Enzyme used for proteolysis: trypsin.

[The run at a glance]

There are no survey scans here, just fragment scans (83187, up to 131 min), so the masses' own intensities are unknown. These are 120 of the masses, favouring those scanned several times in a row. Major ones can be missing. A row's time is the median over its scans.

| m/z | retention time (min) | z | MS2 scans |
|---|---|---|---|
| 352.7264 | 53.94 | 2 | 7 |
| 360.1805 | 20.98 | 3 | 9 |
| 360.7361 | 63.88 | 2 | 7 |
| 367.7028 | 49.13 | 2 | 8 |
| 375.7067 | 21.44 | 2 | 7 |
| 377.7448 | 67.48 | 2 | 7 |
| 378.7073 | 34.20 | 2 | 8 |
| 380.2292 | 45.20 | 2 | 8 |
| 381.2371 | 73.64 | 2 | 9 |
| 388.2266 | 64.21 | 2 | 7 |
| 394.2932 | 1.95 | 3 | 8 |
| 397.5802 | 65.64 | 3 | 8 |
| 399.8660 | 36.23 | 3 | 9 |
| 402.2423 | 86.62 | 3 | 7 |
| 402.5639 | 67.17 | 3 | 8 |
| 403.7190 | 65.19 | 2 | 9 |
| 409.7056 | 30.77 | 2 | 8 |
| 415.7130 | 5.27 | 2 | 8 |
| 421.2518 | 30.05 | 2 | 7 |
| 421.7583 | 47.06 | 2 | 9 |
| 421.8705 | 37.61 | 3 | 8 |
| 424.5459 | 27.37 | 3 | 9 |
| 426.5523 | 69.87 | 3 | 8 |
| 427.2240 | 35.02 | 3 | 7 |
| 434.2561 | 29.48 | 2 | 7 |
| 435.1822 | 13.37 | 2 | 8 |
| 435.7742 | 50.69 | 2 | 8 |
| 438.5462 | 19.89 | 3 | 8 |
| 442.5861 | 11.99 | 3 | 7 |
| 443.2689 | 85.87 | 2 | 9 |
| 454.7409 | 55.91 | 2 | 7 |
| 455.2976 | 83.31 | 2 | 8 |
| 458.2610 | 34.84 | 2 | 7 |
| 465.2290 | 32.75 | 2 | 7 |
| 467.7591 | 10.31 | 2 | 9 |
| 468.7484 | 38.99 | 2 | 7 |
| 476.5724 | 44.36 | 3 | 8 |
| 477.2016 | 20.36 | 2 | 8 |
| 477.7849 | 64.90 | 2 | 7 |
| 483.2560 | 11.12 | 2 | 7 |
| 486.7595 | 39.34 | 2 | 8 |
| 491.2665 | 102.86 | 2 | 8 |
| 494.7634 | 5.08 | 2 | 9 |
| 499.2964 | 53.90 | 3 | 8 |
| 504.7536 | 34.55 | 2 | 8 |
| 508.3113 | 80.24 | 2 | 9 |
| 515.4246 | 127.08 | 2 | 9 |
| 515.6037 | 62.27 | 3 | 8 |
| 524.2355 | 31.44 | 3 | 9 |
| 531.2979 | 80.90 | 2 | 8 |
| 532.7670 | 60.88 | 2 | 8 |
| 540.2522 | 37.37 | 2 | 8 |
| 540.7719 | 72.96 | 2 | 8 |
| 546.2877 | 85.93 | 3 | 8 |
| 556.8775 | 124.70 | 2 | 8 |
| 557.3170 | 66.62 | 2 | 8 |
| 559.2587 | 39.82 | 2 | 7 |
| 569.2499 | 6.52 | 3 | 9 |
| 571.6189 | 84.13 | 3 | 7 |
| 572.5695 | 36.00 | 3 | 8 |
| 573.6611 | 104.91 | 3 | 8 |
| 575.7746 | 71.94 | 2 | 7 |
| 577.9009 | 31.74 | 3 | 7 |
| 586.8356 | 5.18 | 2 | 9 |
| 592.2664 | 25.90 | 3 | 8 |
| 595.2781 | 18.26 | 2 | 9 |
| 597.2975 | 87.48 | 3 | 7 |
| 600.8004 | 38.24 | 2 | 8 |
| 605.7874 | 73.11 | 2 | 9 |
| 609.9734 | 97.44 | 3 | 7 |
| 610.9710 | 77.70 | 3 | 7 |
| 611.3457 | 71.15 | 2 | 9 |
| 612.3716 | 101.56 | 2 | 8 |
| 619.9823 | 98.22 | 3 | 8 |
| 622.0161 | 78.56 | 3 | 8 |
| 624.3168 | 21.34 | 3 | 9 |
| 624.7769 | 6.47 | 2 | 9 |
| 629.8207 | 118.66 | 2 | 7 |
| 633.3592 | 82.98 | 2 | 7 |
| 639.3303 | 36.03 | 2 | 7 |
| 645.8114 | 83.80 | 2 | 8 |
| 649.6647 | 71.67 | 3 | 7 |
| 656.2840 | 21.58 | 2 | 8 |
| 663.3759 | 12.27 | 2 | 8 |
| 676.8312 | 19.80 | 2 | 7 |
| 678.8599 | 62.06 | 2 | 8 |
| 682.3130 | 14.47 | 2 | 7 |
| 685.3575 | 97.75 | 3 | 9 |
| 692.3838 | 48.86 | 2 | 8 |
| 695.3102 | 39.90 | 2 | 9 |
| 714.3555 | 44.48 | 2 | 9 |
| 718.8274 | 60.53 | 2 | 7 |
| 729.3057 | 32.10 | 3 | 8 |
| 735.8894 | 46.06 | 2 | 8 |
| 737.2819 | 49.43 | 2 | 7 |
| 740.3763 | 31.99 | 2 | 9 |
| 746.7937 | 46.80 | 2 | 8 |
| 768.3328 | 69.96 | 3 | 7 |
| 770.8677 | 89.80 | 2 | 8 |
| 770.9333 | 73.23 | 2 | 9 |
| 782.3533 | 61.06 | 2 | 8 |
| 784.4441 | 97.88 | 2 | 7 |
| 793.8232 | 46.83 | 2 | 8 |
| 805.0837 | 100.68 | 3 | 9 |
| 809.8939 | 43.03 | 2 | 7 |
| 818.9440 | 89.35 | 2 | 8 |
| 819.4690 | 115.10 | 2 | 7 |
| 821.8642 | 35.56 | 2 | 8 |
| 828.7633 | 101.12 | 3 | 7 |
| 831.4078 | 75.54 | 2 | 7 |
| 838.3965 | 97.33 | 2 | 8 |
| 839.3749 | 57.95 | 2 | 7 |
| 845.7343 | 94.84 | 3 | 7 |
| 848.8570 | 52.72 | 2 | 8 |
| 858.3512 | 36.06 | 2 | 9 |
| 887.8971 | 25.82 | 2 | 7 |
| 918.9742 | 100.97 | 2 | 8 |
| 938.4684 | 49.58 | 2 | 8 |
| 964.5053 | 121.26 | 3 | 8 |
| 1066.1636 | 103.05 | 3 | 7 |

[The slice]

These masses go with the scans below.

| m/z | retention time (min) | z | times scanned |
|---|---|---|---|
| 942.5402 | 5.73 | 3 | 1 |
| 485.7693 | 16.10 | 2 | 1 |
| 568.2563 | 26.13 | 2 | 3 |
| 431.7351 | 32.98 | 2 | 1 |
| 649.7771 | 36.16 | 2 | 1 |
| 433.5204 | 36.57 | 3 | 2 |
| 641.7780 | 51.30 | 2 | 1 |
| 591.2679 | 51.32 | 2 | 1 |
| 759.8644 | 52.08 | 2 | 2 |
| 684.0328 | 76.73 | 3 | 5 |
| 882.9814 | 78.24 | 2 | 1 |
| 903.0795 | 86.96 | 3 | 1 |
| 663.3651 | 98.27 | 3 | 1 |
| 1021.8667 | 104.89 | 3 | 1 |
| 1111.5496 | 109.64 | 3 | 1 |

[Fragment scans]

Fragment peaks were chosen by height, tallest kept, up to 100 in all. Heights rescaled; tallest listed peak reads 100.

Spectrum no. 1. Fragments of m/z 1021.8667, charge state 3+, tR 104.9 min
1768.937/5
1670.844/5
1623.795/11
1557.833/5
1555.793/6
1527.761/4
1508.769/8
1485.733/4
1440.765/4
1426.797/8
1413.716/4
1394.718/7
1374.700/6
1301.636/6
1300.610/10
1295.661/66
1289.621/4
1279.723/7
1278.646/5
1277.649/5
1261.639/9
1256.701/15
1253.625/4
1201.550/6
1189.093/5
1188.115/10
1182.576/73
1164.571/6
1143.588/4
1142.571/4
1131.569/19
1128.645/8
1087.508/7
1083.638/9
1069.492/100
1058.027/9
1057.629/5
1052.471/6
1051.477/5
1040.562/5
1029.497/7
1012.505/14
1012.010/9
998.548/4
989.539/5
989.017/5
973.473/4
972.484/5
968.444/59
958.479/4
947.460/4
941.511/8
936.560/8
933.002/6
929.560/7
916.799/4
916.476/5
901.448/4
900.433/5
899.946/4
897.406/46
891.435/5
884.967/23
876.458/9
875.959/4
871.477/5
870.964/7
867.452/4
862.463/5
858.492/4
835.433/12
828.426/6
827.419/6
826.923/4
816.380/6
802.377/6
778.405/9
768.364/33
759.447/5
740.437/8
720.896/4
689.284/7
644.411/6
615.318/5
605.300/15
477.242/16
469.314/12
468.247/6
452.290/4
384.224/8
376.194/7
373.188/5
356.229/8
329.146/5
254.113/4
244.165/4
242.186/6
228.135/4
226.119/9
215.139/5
Candidate: LKNLPSSPVFGSNVDNVLLTAEYQTSNR [0.99]
Peaks accounted for:
| m/z | ion |
|---|---|
| 215.139 | LT internal |
| 228.135 | NL internal |
| 242.186 | b2 |
| 329.146 | NVD internal |
| 356.229 | b3 |
| 376.194 | y3 |
| 452.290 | b4-NH3 |
| 468.247 | PSSPV internal |
| 469.314 | b4 |
| 477.242 | y4 |
| 605.300 | y5 |
| 615.318 | PSSPVF internal |
| 720.896 | b14(2+) |
| 740.437 | b7 |
| 768.364 | y6 |
| 778.405 | b15(2+) |
| 826.923 | b16-NH3(2+) |
| 827.419 | b16-NH3(2+) 13C |
| 835.433 | b16(2+) |
| 875.959 | b17-H2O(2+) |
| 876.458 | b17-NH3(2+) |
| 884.967 | b17(2+) |
| 897.406 | y7 |
| 933.002 | b18-NH3(2+) |
| 936.560 | b9 |
| 941.511 | b18(2+) |
| 968.444 | y8 |
| 989.539 | b19-NH3(2+) |
| 1051.477 | y9-H2O |
| 1052.471 | y9-NH3 |
| 1069.492 | y9 |
| 1164.571 | y10-H2O |
| 1182.576 | y10 |
| 1277.649 | y11-H2O |
| 1278.646 | y11-H2O 13C |
| 1289.621 | y24-NH3(2+) |
| 1295.661 | y11 |
| 1394.718 | y12 |
| 1508.769 | y13 |
| 1623.795 | y14 |
| 1768.937 | b17 |

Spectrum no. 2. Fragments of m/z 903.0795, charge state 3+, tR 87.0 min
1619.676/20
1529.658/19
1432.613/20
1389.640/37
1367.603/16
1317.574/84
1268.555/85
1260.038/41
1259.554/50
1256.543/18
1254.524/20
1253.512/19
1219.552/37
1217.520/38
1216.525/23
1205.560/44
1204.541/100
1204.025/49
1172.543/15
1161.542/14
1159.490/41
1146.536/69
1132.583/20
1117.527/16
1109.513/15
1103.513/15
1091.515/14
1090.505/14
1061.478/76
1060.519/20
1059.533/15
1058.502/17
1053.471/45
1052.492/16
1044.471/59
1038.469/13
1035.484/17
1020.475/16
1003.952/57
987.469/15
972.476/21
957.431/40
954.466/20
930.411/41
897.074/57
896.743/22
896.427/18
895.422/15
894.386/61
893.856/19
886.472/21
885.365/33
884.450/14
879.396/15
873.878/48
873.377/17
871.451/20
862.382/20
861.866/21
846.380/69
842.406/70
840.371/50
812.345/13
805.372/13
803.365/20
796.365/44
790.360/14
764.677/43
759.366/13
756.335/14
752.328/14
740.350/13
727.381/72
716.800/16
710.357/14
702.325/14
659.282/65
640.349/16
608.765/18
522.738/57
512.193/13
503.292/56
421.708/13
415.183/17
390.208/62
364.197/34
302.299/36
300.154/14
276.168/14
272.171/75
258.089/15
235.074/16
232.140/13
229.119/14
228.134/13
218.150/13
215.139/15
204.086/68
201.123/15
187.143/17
Candidate: AVEDGLDFLKDADTGDSDDSHLNTR selected as M+1 [0.99]
Peaks accounted for:
| m/z | ion |
|---|---|
| 201.123 | VE-CO internal |
| 228.134 | LN internal |
| 229.119 | VE internal |
| 276.168 | y2 |
| 300.154 | b3 |
| 364.197 | y6(2+) |
| 390.208 | y3 |
| 415.183 | b4 |
| 421.708 | y7(2+) |
| 503.292 | y4 |
| 522.738 | y9(2+) |
| 608.765 | y11(2+) |
| 640.349 | y5 |
| 659.282 | y12(2+) |
| 710.357 | y6-NH3 |
| 716.800 | y13(2+) |
| 727.381 | y6 |
| 752.328 | y14(2+) |
| 842.406 | y7 |
| 873.878 | y16(2+) |
| 896.743 | precursor-H2O(3+) |
| 897.074 | precursor-NH3(3+) |
| 930.411 | y17(2+) |
| 957.431 | y8 |
| 1003.952 | y18(2+) |
| 1044.471 | y9 |
| 1061.478 | y19(2+) |
| 1109.513 | y20-NH3(2+) |
| 1146.536 | y21(2+) |
| 1159.490 | y10 |
| 1204.025 | y22(2+) |
| 1216.525 | y11 |
| 1217.520 | y11 13C |
| 1259.554 | y23-H2O(2+) |
| 1260.038 | y23-NH3(2+) |
| 1268.555 | y23(2+) |
| 1317.574 | y12 |
| 1389.640 | b13 |
| 1432.613 | y13 |

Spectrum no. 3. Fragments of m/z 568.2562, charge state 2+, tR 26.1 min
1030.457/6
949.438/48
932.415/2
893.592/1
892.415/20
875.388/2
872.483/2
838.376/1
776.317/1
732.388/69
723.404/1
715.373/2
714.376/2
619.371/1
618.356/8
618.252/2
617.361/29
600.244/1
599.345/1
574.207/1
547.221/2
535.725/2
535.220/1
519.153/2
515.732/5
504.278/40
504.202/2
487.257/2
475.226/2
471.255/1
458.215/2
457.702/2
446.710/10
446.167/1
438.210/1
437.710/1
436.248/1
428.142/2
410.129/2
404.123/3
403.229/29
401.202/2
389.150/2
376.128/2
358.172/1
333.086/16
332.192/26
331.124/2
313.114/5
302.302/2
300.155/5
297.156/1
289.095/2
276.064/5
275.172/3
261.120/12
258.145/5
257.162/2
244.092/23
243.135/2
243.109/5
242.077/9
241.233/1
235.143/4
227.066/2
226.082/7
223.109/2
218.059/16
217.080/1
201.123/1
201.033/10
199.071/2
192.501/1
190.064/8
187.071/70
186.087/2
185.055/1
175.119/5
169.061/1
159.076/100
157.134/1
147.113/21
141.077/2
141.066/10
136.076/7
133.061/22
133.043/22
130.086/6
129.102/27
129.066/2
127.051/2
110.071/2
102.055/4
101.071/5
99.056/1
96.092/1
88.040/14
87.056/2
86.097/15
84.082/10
Candidate: DAGC[+57.0215]DLTAGQK [0.99]
Peaks accounted for:
| m/z | ion |
|---|---|
| 84.082 | imm K-NH3 |
| 86.097 | imm L/I |
| 88.040 | a1 |
| 101.071 | imm Q |
| 129.066 | AG internal |
| 129.102 | y1-H2O |
| 130.086 | y1-NH3 |
| 133.043 | imm C(cam) |
| 147.113 | y1 |
| 159.076 | a2 |
| 169.061 | b2-H2O |
| 186.087 | GQ internal |
| 187.071 | b2 |
| 190.064 | GC[+57.0215]-CO internal |
| 218.059 | GC[+57.0215] internal |
| 226.082 | b3-H2O |
| 244.092 | b3 |
| 257.162 | y2-H2O |
| 258.145 | y2-NH3 |
| 275.172 | y2 |
| 276.064 | C[+57.0215]D internal |
| 289.095 | AGC[+57.0215] internal |
| 332.192 | y3 |
| 333.086 | GC[+57.0215]D internal |
| 358.172 | TAGQ internal |
| 376.128 | a4 |
| 389.150 | C[+57.0215]DL internal |
| 401.202 | DLTA internal |
| 403.229 | y4 |
| 404.123 | b4 |
| 437.710 | y8-H2O(2+) |
| 438.210 | y8-H2O(2+) 13C |
| 446.167 | GC[+57.0215]DL internal |
| 446.710 | y8(2+) |
| 475.226 | y9(2+) |
| 504.278 | y5 |
| 519.153 | b5 |
| 599.345 | y6-H2O |
| 617.361 | y6 |
| 714.376 | y7-H2O |
| 732.388 | y7 |
| 875.388 | y8-NH3 |
| 892.415 | y8 |
| 932.415 | y9-NH3 |
| 949.438 | y9 |

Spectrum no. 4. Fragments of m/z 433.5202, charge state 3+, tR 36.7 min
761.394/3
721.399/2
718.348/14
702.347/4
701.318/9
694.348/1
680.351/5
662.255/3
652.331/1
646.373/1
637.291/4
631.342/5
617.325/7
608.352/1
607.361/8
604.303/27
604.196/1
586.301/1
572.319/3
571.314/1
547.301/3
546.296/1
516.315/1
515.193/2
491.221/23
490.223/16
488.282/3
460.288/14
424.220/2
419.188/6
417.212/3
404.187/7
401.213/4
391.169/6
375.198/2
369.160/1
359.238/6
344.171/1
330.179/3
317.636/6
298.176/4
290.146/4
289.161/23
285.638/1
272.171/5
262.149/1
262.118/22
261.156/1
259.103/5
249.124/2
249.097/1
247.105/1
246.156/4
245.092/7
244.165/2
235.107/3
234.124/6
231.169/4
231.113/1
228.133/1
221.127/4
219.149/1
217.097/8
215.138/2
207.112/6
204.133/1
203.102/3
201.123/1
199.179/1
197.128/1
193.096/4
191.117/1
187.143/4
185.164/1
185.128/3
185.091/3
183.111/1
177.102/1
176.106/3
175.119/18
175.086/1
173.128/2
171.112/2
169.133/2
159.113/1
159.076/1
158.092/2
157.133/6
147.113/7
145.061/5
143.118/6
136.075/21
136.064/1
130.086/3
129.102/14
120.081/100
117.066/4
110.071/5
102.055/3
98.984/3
Candidate: TEHM[+15.9949]FFDEAR [0.98]
Peaks accounted for:
| m/z | ion |
|---|---|
| 102.055 | imm E |
| 110.071 | imm H |
| 120.081 | imm F |
| 158.092 | y1-NH3 |
| 175.119 | y1 |
| 203.102 | a2 |
| 246.156 | y2 |
| 249.097 | b4-H2O(2+) |
| 375.198 | y3 |
| 490.223 | y4 |
| 515.193 | b4 |
| 637.291 | y5 |
| 662.255 | b5 |

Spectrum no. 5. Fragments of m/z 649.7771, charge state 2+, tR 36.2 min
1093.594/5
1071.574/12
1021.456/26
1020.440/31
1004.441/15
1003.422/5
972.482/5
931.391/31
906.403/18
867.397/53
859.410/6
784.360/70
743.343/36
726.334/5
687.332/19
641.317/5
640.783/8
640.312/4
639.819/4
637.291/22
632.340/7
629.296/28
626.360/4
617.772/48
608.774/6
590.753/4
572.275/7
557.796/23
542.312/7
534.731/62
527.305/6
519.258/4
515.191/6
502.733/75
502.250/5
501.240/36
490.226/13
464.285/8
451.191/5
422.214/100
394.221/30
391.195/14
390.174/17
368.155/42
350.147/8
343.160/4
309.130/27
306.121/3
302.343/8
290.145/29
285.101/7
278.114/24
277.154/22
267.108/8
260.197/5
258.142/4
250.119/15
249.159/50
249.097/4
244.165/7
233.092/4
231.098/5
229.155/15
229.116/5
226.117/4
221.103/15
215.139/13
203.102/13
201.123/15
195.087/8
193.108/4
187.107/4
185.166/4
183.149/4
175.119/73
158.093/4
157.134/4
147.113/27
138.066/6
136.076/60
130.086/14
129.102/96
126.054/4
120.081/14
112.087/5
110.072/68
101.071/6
Same neutral mass as scan 4, in a different charge state. Shared peaks include scan 4's b4, y1, y4 and y5.
Candidate: TEHM[+15.9949]FFDEAR [0.99]
Peaks accounted for:
| m/z | ion |
|---|---|
| 110.072 | imm H |
| 112.087 | imm R-NH3 |
| 120.081 | imm F |
| 158.093 | y1-NH3 |
| 175.119 | y1 |
| 203.102 | a2 |
| 231.098 | b2 |
| 350.147 | b3-H2O |
| 368.155 | b3 |
| 451.191 | b4-CH4SO |
| 490.226 | y4 |
| 502.733 | y8-CH4SO(2+) |
| 515.191 | b4 |
| 534.731 | y8(2+) |
| 617.772 | precursor-CH4SO(2+) |
| 637.291 | y5 |
| 784.360 | y6 |
| 867.397 | y7-CH4SO |
| 931.391 | y7 |

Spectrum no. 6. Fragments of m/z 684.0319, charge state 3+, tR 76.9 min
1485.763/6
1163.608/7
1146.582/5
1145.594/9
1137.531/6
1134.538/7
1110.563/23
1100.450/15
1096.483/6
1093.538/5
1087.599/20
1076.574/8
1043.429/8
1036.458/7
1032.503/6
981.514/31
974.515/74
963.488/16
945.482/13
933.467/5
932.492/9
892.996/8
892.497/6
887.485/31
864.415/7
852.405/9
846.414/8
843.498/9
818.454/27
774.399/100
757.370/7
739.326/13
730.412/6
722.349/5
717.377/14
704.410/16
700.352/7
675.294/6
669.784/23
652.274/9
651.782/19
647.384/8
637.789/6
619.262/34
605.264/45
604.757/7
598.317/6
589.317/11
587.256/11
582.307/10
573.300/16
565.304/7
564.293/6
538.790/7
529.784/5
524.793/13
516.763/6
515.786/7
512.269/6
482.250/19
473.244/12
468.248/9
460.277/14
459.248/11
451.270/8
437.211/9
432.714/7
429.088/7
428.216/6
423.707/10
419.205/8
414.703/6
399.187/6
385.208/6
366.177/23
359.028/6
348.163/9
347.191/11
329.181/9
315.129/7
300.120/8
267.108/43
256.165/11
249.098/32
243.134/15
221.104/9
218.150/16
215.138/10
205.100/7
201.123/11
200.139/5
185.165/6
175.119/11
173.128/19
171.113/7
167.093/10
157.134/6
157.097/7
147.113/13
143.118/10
Candidate: EHVAKPSDVLSIGQEIEAK [0.99]
Peaks accounted for:
| m/z | ion |
|---|---|
| 143.118 | VA-CO internal |
| 147.113 | y1 |
| 171.113 | VA internal |
| 200.139 | y2-H2O |
| 201.123 | y2-NH3 |
| 215.138 | EI-CO internal |
| 218.150 | y2 |
| 243.134 | EI internal |
| 249.098 | b2-H2O |
| 267.108 | b2 |
| 300.120 | PSD internal |
| 315.129 | GQE internal |
| 329.181 | y3-H2O |
| 347.191 | y3 |
| 348.163 | b3-H2O |
| 366.177 | b3 |
| 399.187 | PSDV internal |
| 419.205 | b4-H2O |
| 423.707 | b8-H2O(2+) |
| 428.216 | KPSD internal |
| 432.714 | b8(2+) |
| 437.211 | b4 |
| 460.277 | y4 |
| 473.244 | b9-H2O(2+) |
| 482.250 | b9(2+) |
| 512.269 | PSDVL internal |
| 529.784 | b10-H2O(2+) |
| 538.790 | b10(2+) |
| 565.304 | b5 |
| 573.300 | b11-H2O(2+) |
| 582.307 | b11(2+) |
| 589.317 | y5 |
| 700.352 | y6-NH3 |
| 717.377 | y6 |
| 757.370 | y7-NH3 |
| 774.399 | y7 |
| 846.414 | b8-H2O |
| 864.415 | b8 |
| 887.485 | y8 |
| 892.497 | y17(2+) |
| 892.996 | y17(2+) 13C |
| 945.482 | b9-H2O |
| 963.488 | b9 |
| 974.515 | y9 |
| 1076.574 | b10 |
| 1087.599 | y10 |
| 1145.594 | b11-H2O |
| 1146.582 | b11-NH3 |
| 1163.608 | b11 |

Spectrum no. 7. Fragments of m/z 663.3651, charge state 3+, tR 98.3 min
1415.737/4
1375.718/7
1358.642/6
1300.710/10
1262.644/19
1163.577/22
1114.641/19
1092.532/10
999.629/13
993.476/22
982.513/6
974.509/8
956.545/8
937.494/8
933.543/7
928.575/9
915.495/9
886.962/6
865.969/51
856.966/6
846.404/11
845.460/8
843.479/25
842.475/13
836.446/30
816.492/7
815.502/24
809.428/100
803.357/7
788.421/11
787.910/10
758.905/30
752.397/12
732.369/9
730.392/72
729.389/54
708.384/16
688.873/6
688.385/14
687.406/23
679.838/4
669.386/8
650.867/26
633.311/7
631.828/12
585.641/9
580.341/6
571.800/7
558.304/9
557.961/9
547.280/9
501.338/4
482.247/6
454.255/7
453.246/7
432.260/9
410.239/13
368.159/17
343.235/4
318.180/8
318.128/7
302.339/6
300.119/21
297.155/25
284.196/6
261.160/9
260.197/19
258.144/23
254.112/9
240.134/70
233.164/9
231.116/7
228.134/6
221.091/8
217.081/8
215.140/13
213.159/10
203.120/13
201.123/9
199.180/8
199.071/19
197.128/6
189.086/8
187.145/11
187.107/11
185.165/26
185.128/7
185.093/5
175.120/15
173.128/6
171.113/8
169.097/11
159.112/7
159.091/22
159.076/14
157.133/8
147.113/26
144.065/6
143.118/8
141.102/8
Candidate: ASVITTDWDAIKGEQILK [0.90]
Peaks accounted for:
| m/z | ion |
|---|---|
| 147.113 | y1 |
| 159.076 | b2 |
| 159.091 | imm W |
| 187.145 | y3(2+) |
| 240.134 | b3-H2O |
| 258.144 | b3 |
| 260.197 | y2 |
| 300.119 | TTD-H2O internal |
| 318.128 | TTD internal |
| 501.338 | y4 |
| 650.867 | y11(2+) |
| 669.386 | y6-H2O |
| 679.838 | b13(2+) |
| 687.406 | y6 |
| 708.384 | y12(2+) |
| 758.905 | y13(2+) |
| 809.428 | y14(2+) |
| 815.502 | y7 |
| 856.966 | y15-H2O(2+) |
| 865.969 | y15(2+) |
| 915.495 | y16(2+) |
| 928.575 | y8 |
| 999.629 | y9 |
| 1114.641 | y10 |
| 1300.710 | y11 |
| 1415.737 | y12 |

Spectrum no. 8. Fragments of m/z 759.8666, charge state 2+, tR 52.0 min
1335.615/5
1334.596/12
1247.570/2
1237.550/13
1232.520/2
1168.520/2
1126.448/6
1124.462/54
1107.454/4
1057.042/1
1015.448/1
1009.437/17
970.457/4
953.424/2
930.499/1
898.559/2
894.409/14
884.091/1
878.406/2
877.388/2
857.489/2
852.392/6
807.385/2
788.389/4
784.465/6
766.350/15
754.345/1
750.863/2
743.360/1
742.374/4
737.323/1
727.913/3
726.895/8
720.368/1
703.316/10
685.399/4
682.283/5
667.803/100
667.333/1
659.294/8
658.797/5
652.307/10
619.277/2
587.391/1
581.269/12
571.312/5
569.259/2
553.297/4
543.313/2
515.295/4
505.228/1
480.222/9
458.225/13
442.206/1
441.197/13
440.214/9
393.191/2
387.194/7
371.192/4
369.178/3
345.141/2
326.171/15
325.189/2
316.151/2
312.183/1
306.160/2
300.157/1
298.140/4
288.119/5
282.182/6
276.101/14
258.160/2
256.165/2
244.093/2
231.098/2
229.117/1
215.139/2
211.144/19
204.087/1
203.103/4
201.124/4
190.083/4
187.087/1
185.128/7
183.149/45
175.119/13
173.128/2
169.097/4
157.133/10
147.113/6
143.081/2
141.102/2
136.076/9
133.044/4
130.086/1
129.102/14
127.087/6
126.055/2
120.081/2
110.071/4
Candidate: IAPIDDQNATSSMR [0.99]
Peaks accounted for:
| m/z | ion |
|---|---|
| 141.102 | AP-CO internal |
| 157.133 | a2 |
| 169.097 | AP internal |
| 175.119 | y1 |
| 183.149 | PI-CO internal |
| 185.128 | b2 |
| 201.124 | ID-CO internal |
| 211.144 | PI internal |
| 229.117 | ID internal |
| 244.093 | DQ internal |
| 282.182 | b3 |
| 306.160 | y2 |
| 326.171 | PID internal |
| 393.191 | y3 |
| 441.197 | PIDD internal |
| 480.222 | y4 |
| 569.259 | PIDDQ internal |
| 581.269 | y5 |
| 619.277 | y11(2+) |
| 652.307 | y6 |
| 658.797 | y12-H2O(2+) |
| 659.294 | y12-NH3(2+) |
| 667.803 | y12(2+) |
| 703.316 | y13(2+) |
| 750.863 | precursor-H2O(2+) |
| 766.350 | y7 |
| 877.388 | y8-NH3 |
| 894.409 | y8 |
| 1009.437 | y9 |
| 1124.462 | y10 |
| 1237.550 | y11 |
| 1334.596 | y12 |

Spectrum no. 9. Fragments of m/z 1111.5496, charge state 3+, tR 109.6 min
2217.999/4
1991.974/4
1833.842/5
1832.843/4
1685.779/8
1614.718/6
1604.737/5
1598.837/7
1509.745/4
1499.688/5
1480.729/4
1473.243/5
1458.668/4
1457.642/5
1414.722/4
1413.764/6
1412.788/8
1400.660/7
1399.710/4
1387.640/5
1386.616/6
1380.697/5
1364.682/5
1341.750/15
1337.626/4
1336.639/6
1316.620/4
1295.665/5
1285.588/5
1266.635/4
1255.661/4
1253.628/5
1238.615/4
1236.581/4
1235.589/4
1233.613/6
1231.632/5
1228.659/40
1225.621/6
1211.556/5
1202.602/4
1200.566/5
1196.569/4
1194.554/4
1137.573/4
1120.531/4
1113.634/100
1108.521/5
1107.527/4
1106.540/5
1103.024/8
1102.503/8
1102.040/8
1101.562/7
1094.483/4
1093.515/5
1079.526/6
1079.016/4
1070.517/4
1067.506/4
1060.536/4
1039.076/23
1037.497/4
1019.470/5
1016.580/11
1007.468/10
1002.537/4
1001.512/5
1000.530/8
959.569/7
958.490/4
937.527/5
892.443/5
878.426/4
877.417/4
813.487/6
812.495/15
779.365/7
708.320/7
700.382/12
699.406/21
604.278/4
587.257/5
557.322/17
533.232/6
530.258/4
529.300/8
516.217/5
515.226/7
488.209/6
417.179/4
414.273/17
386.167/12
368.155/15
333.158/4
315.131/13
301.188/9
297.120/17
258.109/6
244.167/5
Candidate: no peptide assigned

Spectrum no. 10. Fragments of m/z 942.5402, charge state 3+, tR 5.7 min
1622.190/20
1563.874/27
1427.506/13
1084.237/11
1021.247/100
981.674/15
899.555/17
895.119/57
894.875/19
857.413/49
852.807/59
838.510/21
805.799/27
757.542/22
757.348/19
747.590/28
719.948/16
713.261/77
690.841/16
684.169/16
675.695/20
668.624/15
Candidate: no peptide assigned

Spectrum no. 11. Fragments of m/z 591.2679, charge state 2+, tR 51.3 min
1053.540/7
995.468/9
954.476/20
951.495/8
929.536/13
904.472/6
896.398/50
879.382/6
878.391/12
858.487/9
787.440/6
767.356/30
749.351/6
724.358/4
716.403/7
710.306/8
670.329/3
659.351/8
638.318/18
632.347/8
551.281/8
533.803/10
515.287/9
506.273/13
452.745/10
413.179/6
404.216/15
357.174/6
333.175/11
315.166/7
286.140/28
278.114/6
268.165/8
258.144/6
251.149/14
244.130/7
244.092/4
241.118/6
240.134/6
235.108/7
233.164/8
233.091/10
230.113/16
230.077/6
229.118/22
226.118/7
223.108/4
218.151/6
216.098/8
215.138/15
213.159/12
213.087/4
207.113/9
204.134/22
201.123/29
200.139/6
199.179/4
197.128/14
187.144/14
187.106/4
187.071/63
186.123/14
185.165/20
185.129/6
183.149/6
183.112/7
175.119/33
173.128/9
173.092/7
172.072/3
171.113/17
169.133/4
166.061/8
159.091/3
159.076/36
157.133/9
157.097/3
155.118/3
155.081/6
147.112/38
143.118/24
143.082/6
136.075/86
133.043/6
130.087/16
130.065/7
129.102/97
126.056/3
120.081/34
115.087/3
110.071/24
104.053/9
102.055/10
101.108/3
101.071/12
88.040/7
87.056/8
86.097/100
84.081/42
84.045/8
Candidate: DAVEESFAEGK [0.99]
Peaks accounted for:
| m/z | ion |
|---|---|
| 84.045 | imm E-H2O |
| 84.081 | imm K-NH3 |
| 88.040 | a1 |
| 101.108 | imm K |
| 102.055 | imm E |
| 120.081 | imm F |
| 129.102 | y1-H2O |
| 130.087 | y1-NH3 |
| 147.112 | y1 |
| 159.076 | a2 |
| 186.123 | y2-H2O |
| 187.071 | b2 |
| 187.106 | y2-NH3 |
| 204.134 | y2 |
| 258.144 | a3 |
| 286.140 | b3 |
| 315.166 | y3-H2O |
| 333.175 | y3 |
| 404.216 | y4 |
| 551.281 | y5 |
| 638.318 | y6 |
| 749.351 | y7-H2O |
| 767.356 | y7 |
| 878.391 | y8-H2O |
| 879.382 | y8-NH3 |
| 896.398 | y8 |
| 995.468 | y9 |

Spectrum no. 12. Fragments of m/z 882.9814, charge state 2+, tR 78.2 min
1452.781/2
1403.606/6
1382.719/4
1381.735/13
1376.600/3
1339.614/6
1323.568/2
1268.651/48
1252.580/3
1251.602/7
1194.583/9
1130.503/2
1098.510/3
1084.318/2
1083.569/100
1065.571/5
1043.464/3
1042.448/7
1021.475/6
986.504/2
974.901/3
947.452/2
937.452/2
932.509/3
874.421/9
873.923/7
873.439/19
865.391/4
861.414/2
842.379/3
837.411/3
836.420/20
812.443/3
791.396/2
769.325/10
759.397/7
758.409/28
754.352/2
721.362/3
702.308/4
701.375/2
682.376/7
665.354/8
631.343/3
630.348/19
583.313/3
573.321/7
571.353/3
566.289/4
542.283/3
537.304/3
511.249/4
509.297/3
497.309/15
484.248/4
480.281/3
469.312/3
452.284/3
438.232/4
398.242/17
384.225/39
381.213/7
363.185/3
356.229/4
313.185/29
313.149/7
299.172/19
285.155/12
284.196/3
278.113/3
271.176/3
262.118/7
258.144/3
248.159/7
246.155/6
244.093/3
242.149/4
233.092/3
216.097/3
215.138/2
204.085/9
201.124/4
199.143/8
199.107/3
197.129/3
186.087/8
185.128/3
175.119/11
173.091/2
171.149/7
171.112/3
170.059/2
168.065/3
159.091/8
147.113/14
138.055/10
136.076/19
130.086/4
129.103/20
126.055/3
Candidate: VVNALGQPIDGAGPIDTK [0.99]
Peaks accounted for:
| m/z | ion |
|---|---|
| 129.103 | y1-H2O |
| 130.086 | y1-NH3 |
| 147.113 | y1 |
| 171.112 | LG internal |
| 171.149 | a2 |
| 185.128 | AL internal |
| 186.087 | NA internal |
| 199.143 | b2 |
| 242.149 | ALG internal |
| 244.093 | DGA internal |
| 248.159 | y2 |
| 285.155 | VNA internal |
| 299.172 | NAL internal |
| 313.185 | b3 |
| 356.229 | a4 |
| 363.185 | y3 |
| 384.225 | b4 |
| 398.242 | VNAL internal |
| 469.312 | a5 |
| 480.281 | b5-NH3 |
| 497.309 | b5 |
| 511.249 | PIDGAG internal |
| 537.304 | b6-NH3 |
| 542.283 | y11(2+) |
| 573.321 | y5 |
| 630.348 | y6 |
| 665.354 | b7-NH3 |
| 682.376 | b7 |
| 701.375 | y7 |
| 758.409 | y8 |
| 873.439 | y9 |
| 986.504 | y10 |
| 1065.571 | y11-H2O |
| 1083.569 | y11 |
| 1194.583 | y12-NH3 |
| 1251.602 | y13-NH3 |
| 1268.651 | y13 |
| 1381.735 | y14 |
| 1452.781 | y15 |

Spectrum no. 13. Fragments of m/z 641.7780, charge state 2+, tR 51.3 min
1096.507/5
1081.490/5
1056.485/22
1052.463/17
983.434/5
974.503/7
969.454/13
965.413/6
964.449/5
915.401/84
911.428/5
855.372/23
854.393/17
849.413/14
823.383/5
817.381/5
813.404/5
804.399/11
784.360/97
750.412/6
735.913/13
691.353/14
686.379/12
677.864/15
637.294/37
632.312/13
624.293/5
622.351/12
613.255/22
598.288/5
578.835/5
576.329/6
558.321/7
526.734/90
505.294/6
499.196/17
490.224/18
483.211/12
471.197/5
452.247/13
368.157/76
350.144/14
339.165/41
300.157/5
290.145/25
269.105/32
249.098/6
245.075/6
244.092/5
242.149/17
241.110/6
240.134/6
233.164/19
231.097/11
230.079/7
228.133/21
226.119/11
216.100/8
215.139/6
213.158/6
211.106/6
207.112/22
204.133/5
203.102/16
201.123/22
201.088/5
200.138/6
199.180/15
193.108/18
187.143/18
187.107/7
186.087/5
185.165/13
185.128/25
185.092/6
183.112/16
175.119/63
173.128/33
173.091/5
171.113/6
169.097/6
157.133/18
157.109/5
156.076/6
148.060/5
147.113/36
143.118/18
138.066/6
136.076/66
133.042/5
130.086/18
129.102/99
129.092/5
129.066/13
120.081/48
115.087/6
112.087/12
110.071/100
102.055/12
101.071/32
Compared with scan 4, this peptide measures about 16.00 Da lighter. Shared peaks include scan 4's y1, y4 and y5. Moved by the same mass: scan 4's b4 to 499.196.
Candidate: TEHMFFDEAR [0.99]
Peaks accounted for:
| m/z | ion |
|---|---|
| 102.055 | imm E |
| 110.071 | imm H |
| 112.087 | imm R-NH3 |
| 120.081 | imm F |
| 157.109 | y1-H2O |
| 175.119 | y1 |
| 203.102 | a2 |
| 231.097 | b2 |
| 350.144 | b3-H2O |
| 368.157 | b3 |
| 490.224 | y4 |
| 499.196 | b4 |
| 526.734 | y8(2+) |
| 637.294 | y5 |
| 784.360 | y6 |
| 915.401 | y7 |
| 1052.463 | y8 |

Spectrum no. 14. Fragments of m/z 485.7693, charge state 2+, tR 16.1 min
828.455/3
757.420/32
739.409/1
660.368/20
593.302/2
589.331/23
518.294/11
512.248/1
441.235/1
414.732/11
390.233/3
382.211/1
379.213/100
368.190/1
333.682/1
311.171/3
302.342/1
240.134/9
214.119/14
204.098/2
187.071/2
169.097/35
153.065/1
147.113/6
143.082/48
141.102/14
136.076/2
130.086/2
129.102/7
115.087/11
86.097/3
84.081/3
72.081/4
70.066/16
Candidate: AAAPAAGAGSVK [0.99]
Peaks accounted for:
| m/z | ion |
|---|---|
| 70.066 | imm P |
| 72.081 | imm V |
| 84.081 | imm K-NH3 |
| 115.087 | a2 |
| 129.102 | y1-H2O |
| 130.086 | y1-NH3 |
| 141.102 | AP-CO internal |
| 143.082 | b2 |
| 147.113 | y1 |
| 169.097 | AP internal |
| 214.119 | b3 |
| 240.134 | AAP internal |
| 311.171 | b4 |
| 368.190 | PAAGA internal |
| 379.213 | y9(2+) |
| 382.211 | b5 |
| 390.233 | y4 |
| 414.732 | y10(2+) |
| 518.294 | y6 |
| 589.331 | y7 |
| 660.368 | y8 |
| 739.409 | y9-H2O |
| 757.420 | y9 |
| 828.455 | y10 |

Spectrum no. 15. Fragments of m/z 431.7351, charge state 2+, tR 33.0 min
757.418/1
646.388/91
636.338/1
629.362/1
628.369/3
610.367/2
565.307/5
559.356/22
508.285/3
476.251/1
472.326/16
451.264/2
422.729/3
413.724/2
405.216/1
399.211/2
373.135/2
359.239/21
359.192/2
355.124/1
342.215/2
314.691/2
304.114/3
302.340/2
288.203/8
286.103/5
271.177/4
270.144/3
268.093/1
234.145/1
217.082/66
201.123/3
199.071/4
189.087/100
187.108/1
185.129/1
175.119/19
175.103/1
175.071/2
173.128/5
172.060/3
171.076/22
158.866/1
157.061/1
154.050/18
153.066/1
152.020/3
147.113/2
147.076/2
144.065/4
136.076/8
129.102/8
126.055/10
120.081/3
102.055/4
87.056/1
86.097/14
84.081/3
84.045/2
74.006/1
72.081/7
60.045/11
Candidate: SESSLALR [0.99]
Peaks accounted for:
| m/z | ion |
|---|---|
| 60.045 | a1 |
| 84.045 | imm E-H2O |
| 86.097 | imm L/I |
| 102.055 | imm E |
| 147.076 | SS-CO internal |
| 157.061 | SS-H2O internal |
| 173.128 | SL-CO internal |
| 175.071 | SS internal |
| 175.119 | y1 |
| 185.129 | LA internal |
| 189.087 | a2 |
| 199.071 | b2-H2O |
| 201.123 | SL internal |
| 217.082 | b2 |
| 271.177 | y2-NH3 |
| 286.103 | b3-H2O |
| 288.203 | y2 |
| 304.114 | b3 |
| 314.691 | y6-H2O(2+) |
| 342.215 | y3-NH3 |
| 359.192 | SSLA internal |
| 359.239 | y3 |
| 373.135 | b4-H2O |
| 422.729 | precursor-H2O(2+) |
| 472.326 | y4 |
| 559.356 | y5 |
| 629.362 | y6-NH3 |
| 646.388 | y6 |
| 757.418 | y7-H2O |

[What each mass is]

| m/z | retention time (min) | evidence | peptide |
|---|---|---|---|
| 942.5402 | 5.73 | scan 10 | unlabelled |
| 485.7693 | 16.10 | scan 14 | AAAPAAGAGSVK |
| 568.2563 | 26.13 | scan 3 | DAGC[+57.0215]DLTAGQK |
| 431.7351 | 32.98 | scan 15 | SESSLALR |
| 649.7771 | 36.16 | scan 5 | TEHM[+15.9949]FFDEAR |
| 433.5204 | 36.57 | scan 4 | TEHM[+15.9949]FFDEAR |
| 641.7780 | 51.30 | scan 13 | TEHMFFDEAR |
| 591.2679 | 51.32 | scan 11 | DAVEESFAEGK |
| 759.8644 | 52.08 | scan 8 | IAPIDDQNATSSMR |
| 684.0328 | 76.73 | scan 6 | EHVAKPSDVLSIGQEIEAK |
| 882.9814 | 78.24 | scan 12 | VVNALGQPIDGAGPIDTK |
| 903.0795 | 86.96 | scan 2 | AVEDGLDFLKDADTGDSDDSHLNTR selected as M+1 |
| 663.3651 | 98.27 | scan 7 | ASVITTDWDAIKGEQILK |
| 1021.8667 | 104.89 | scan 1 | LKNLPSSPVFGSNVDNVLLTAEYQTSNR |
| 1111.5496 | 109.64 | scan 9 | unlabelled |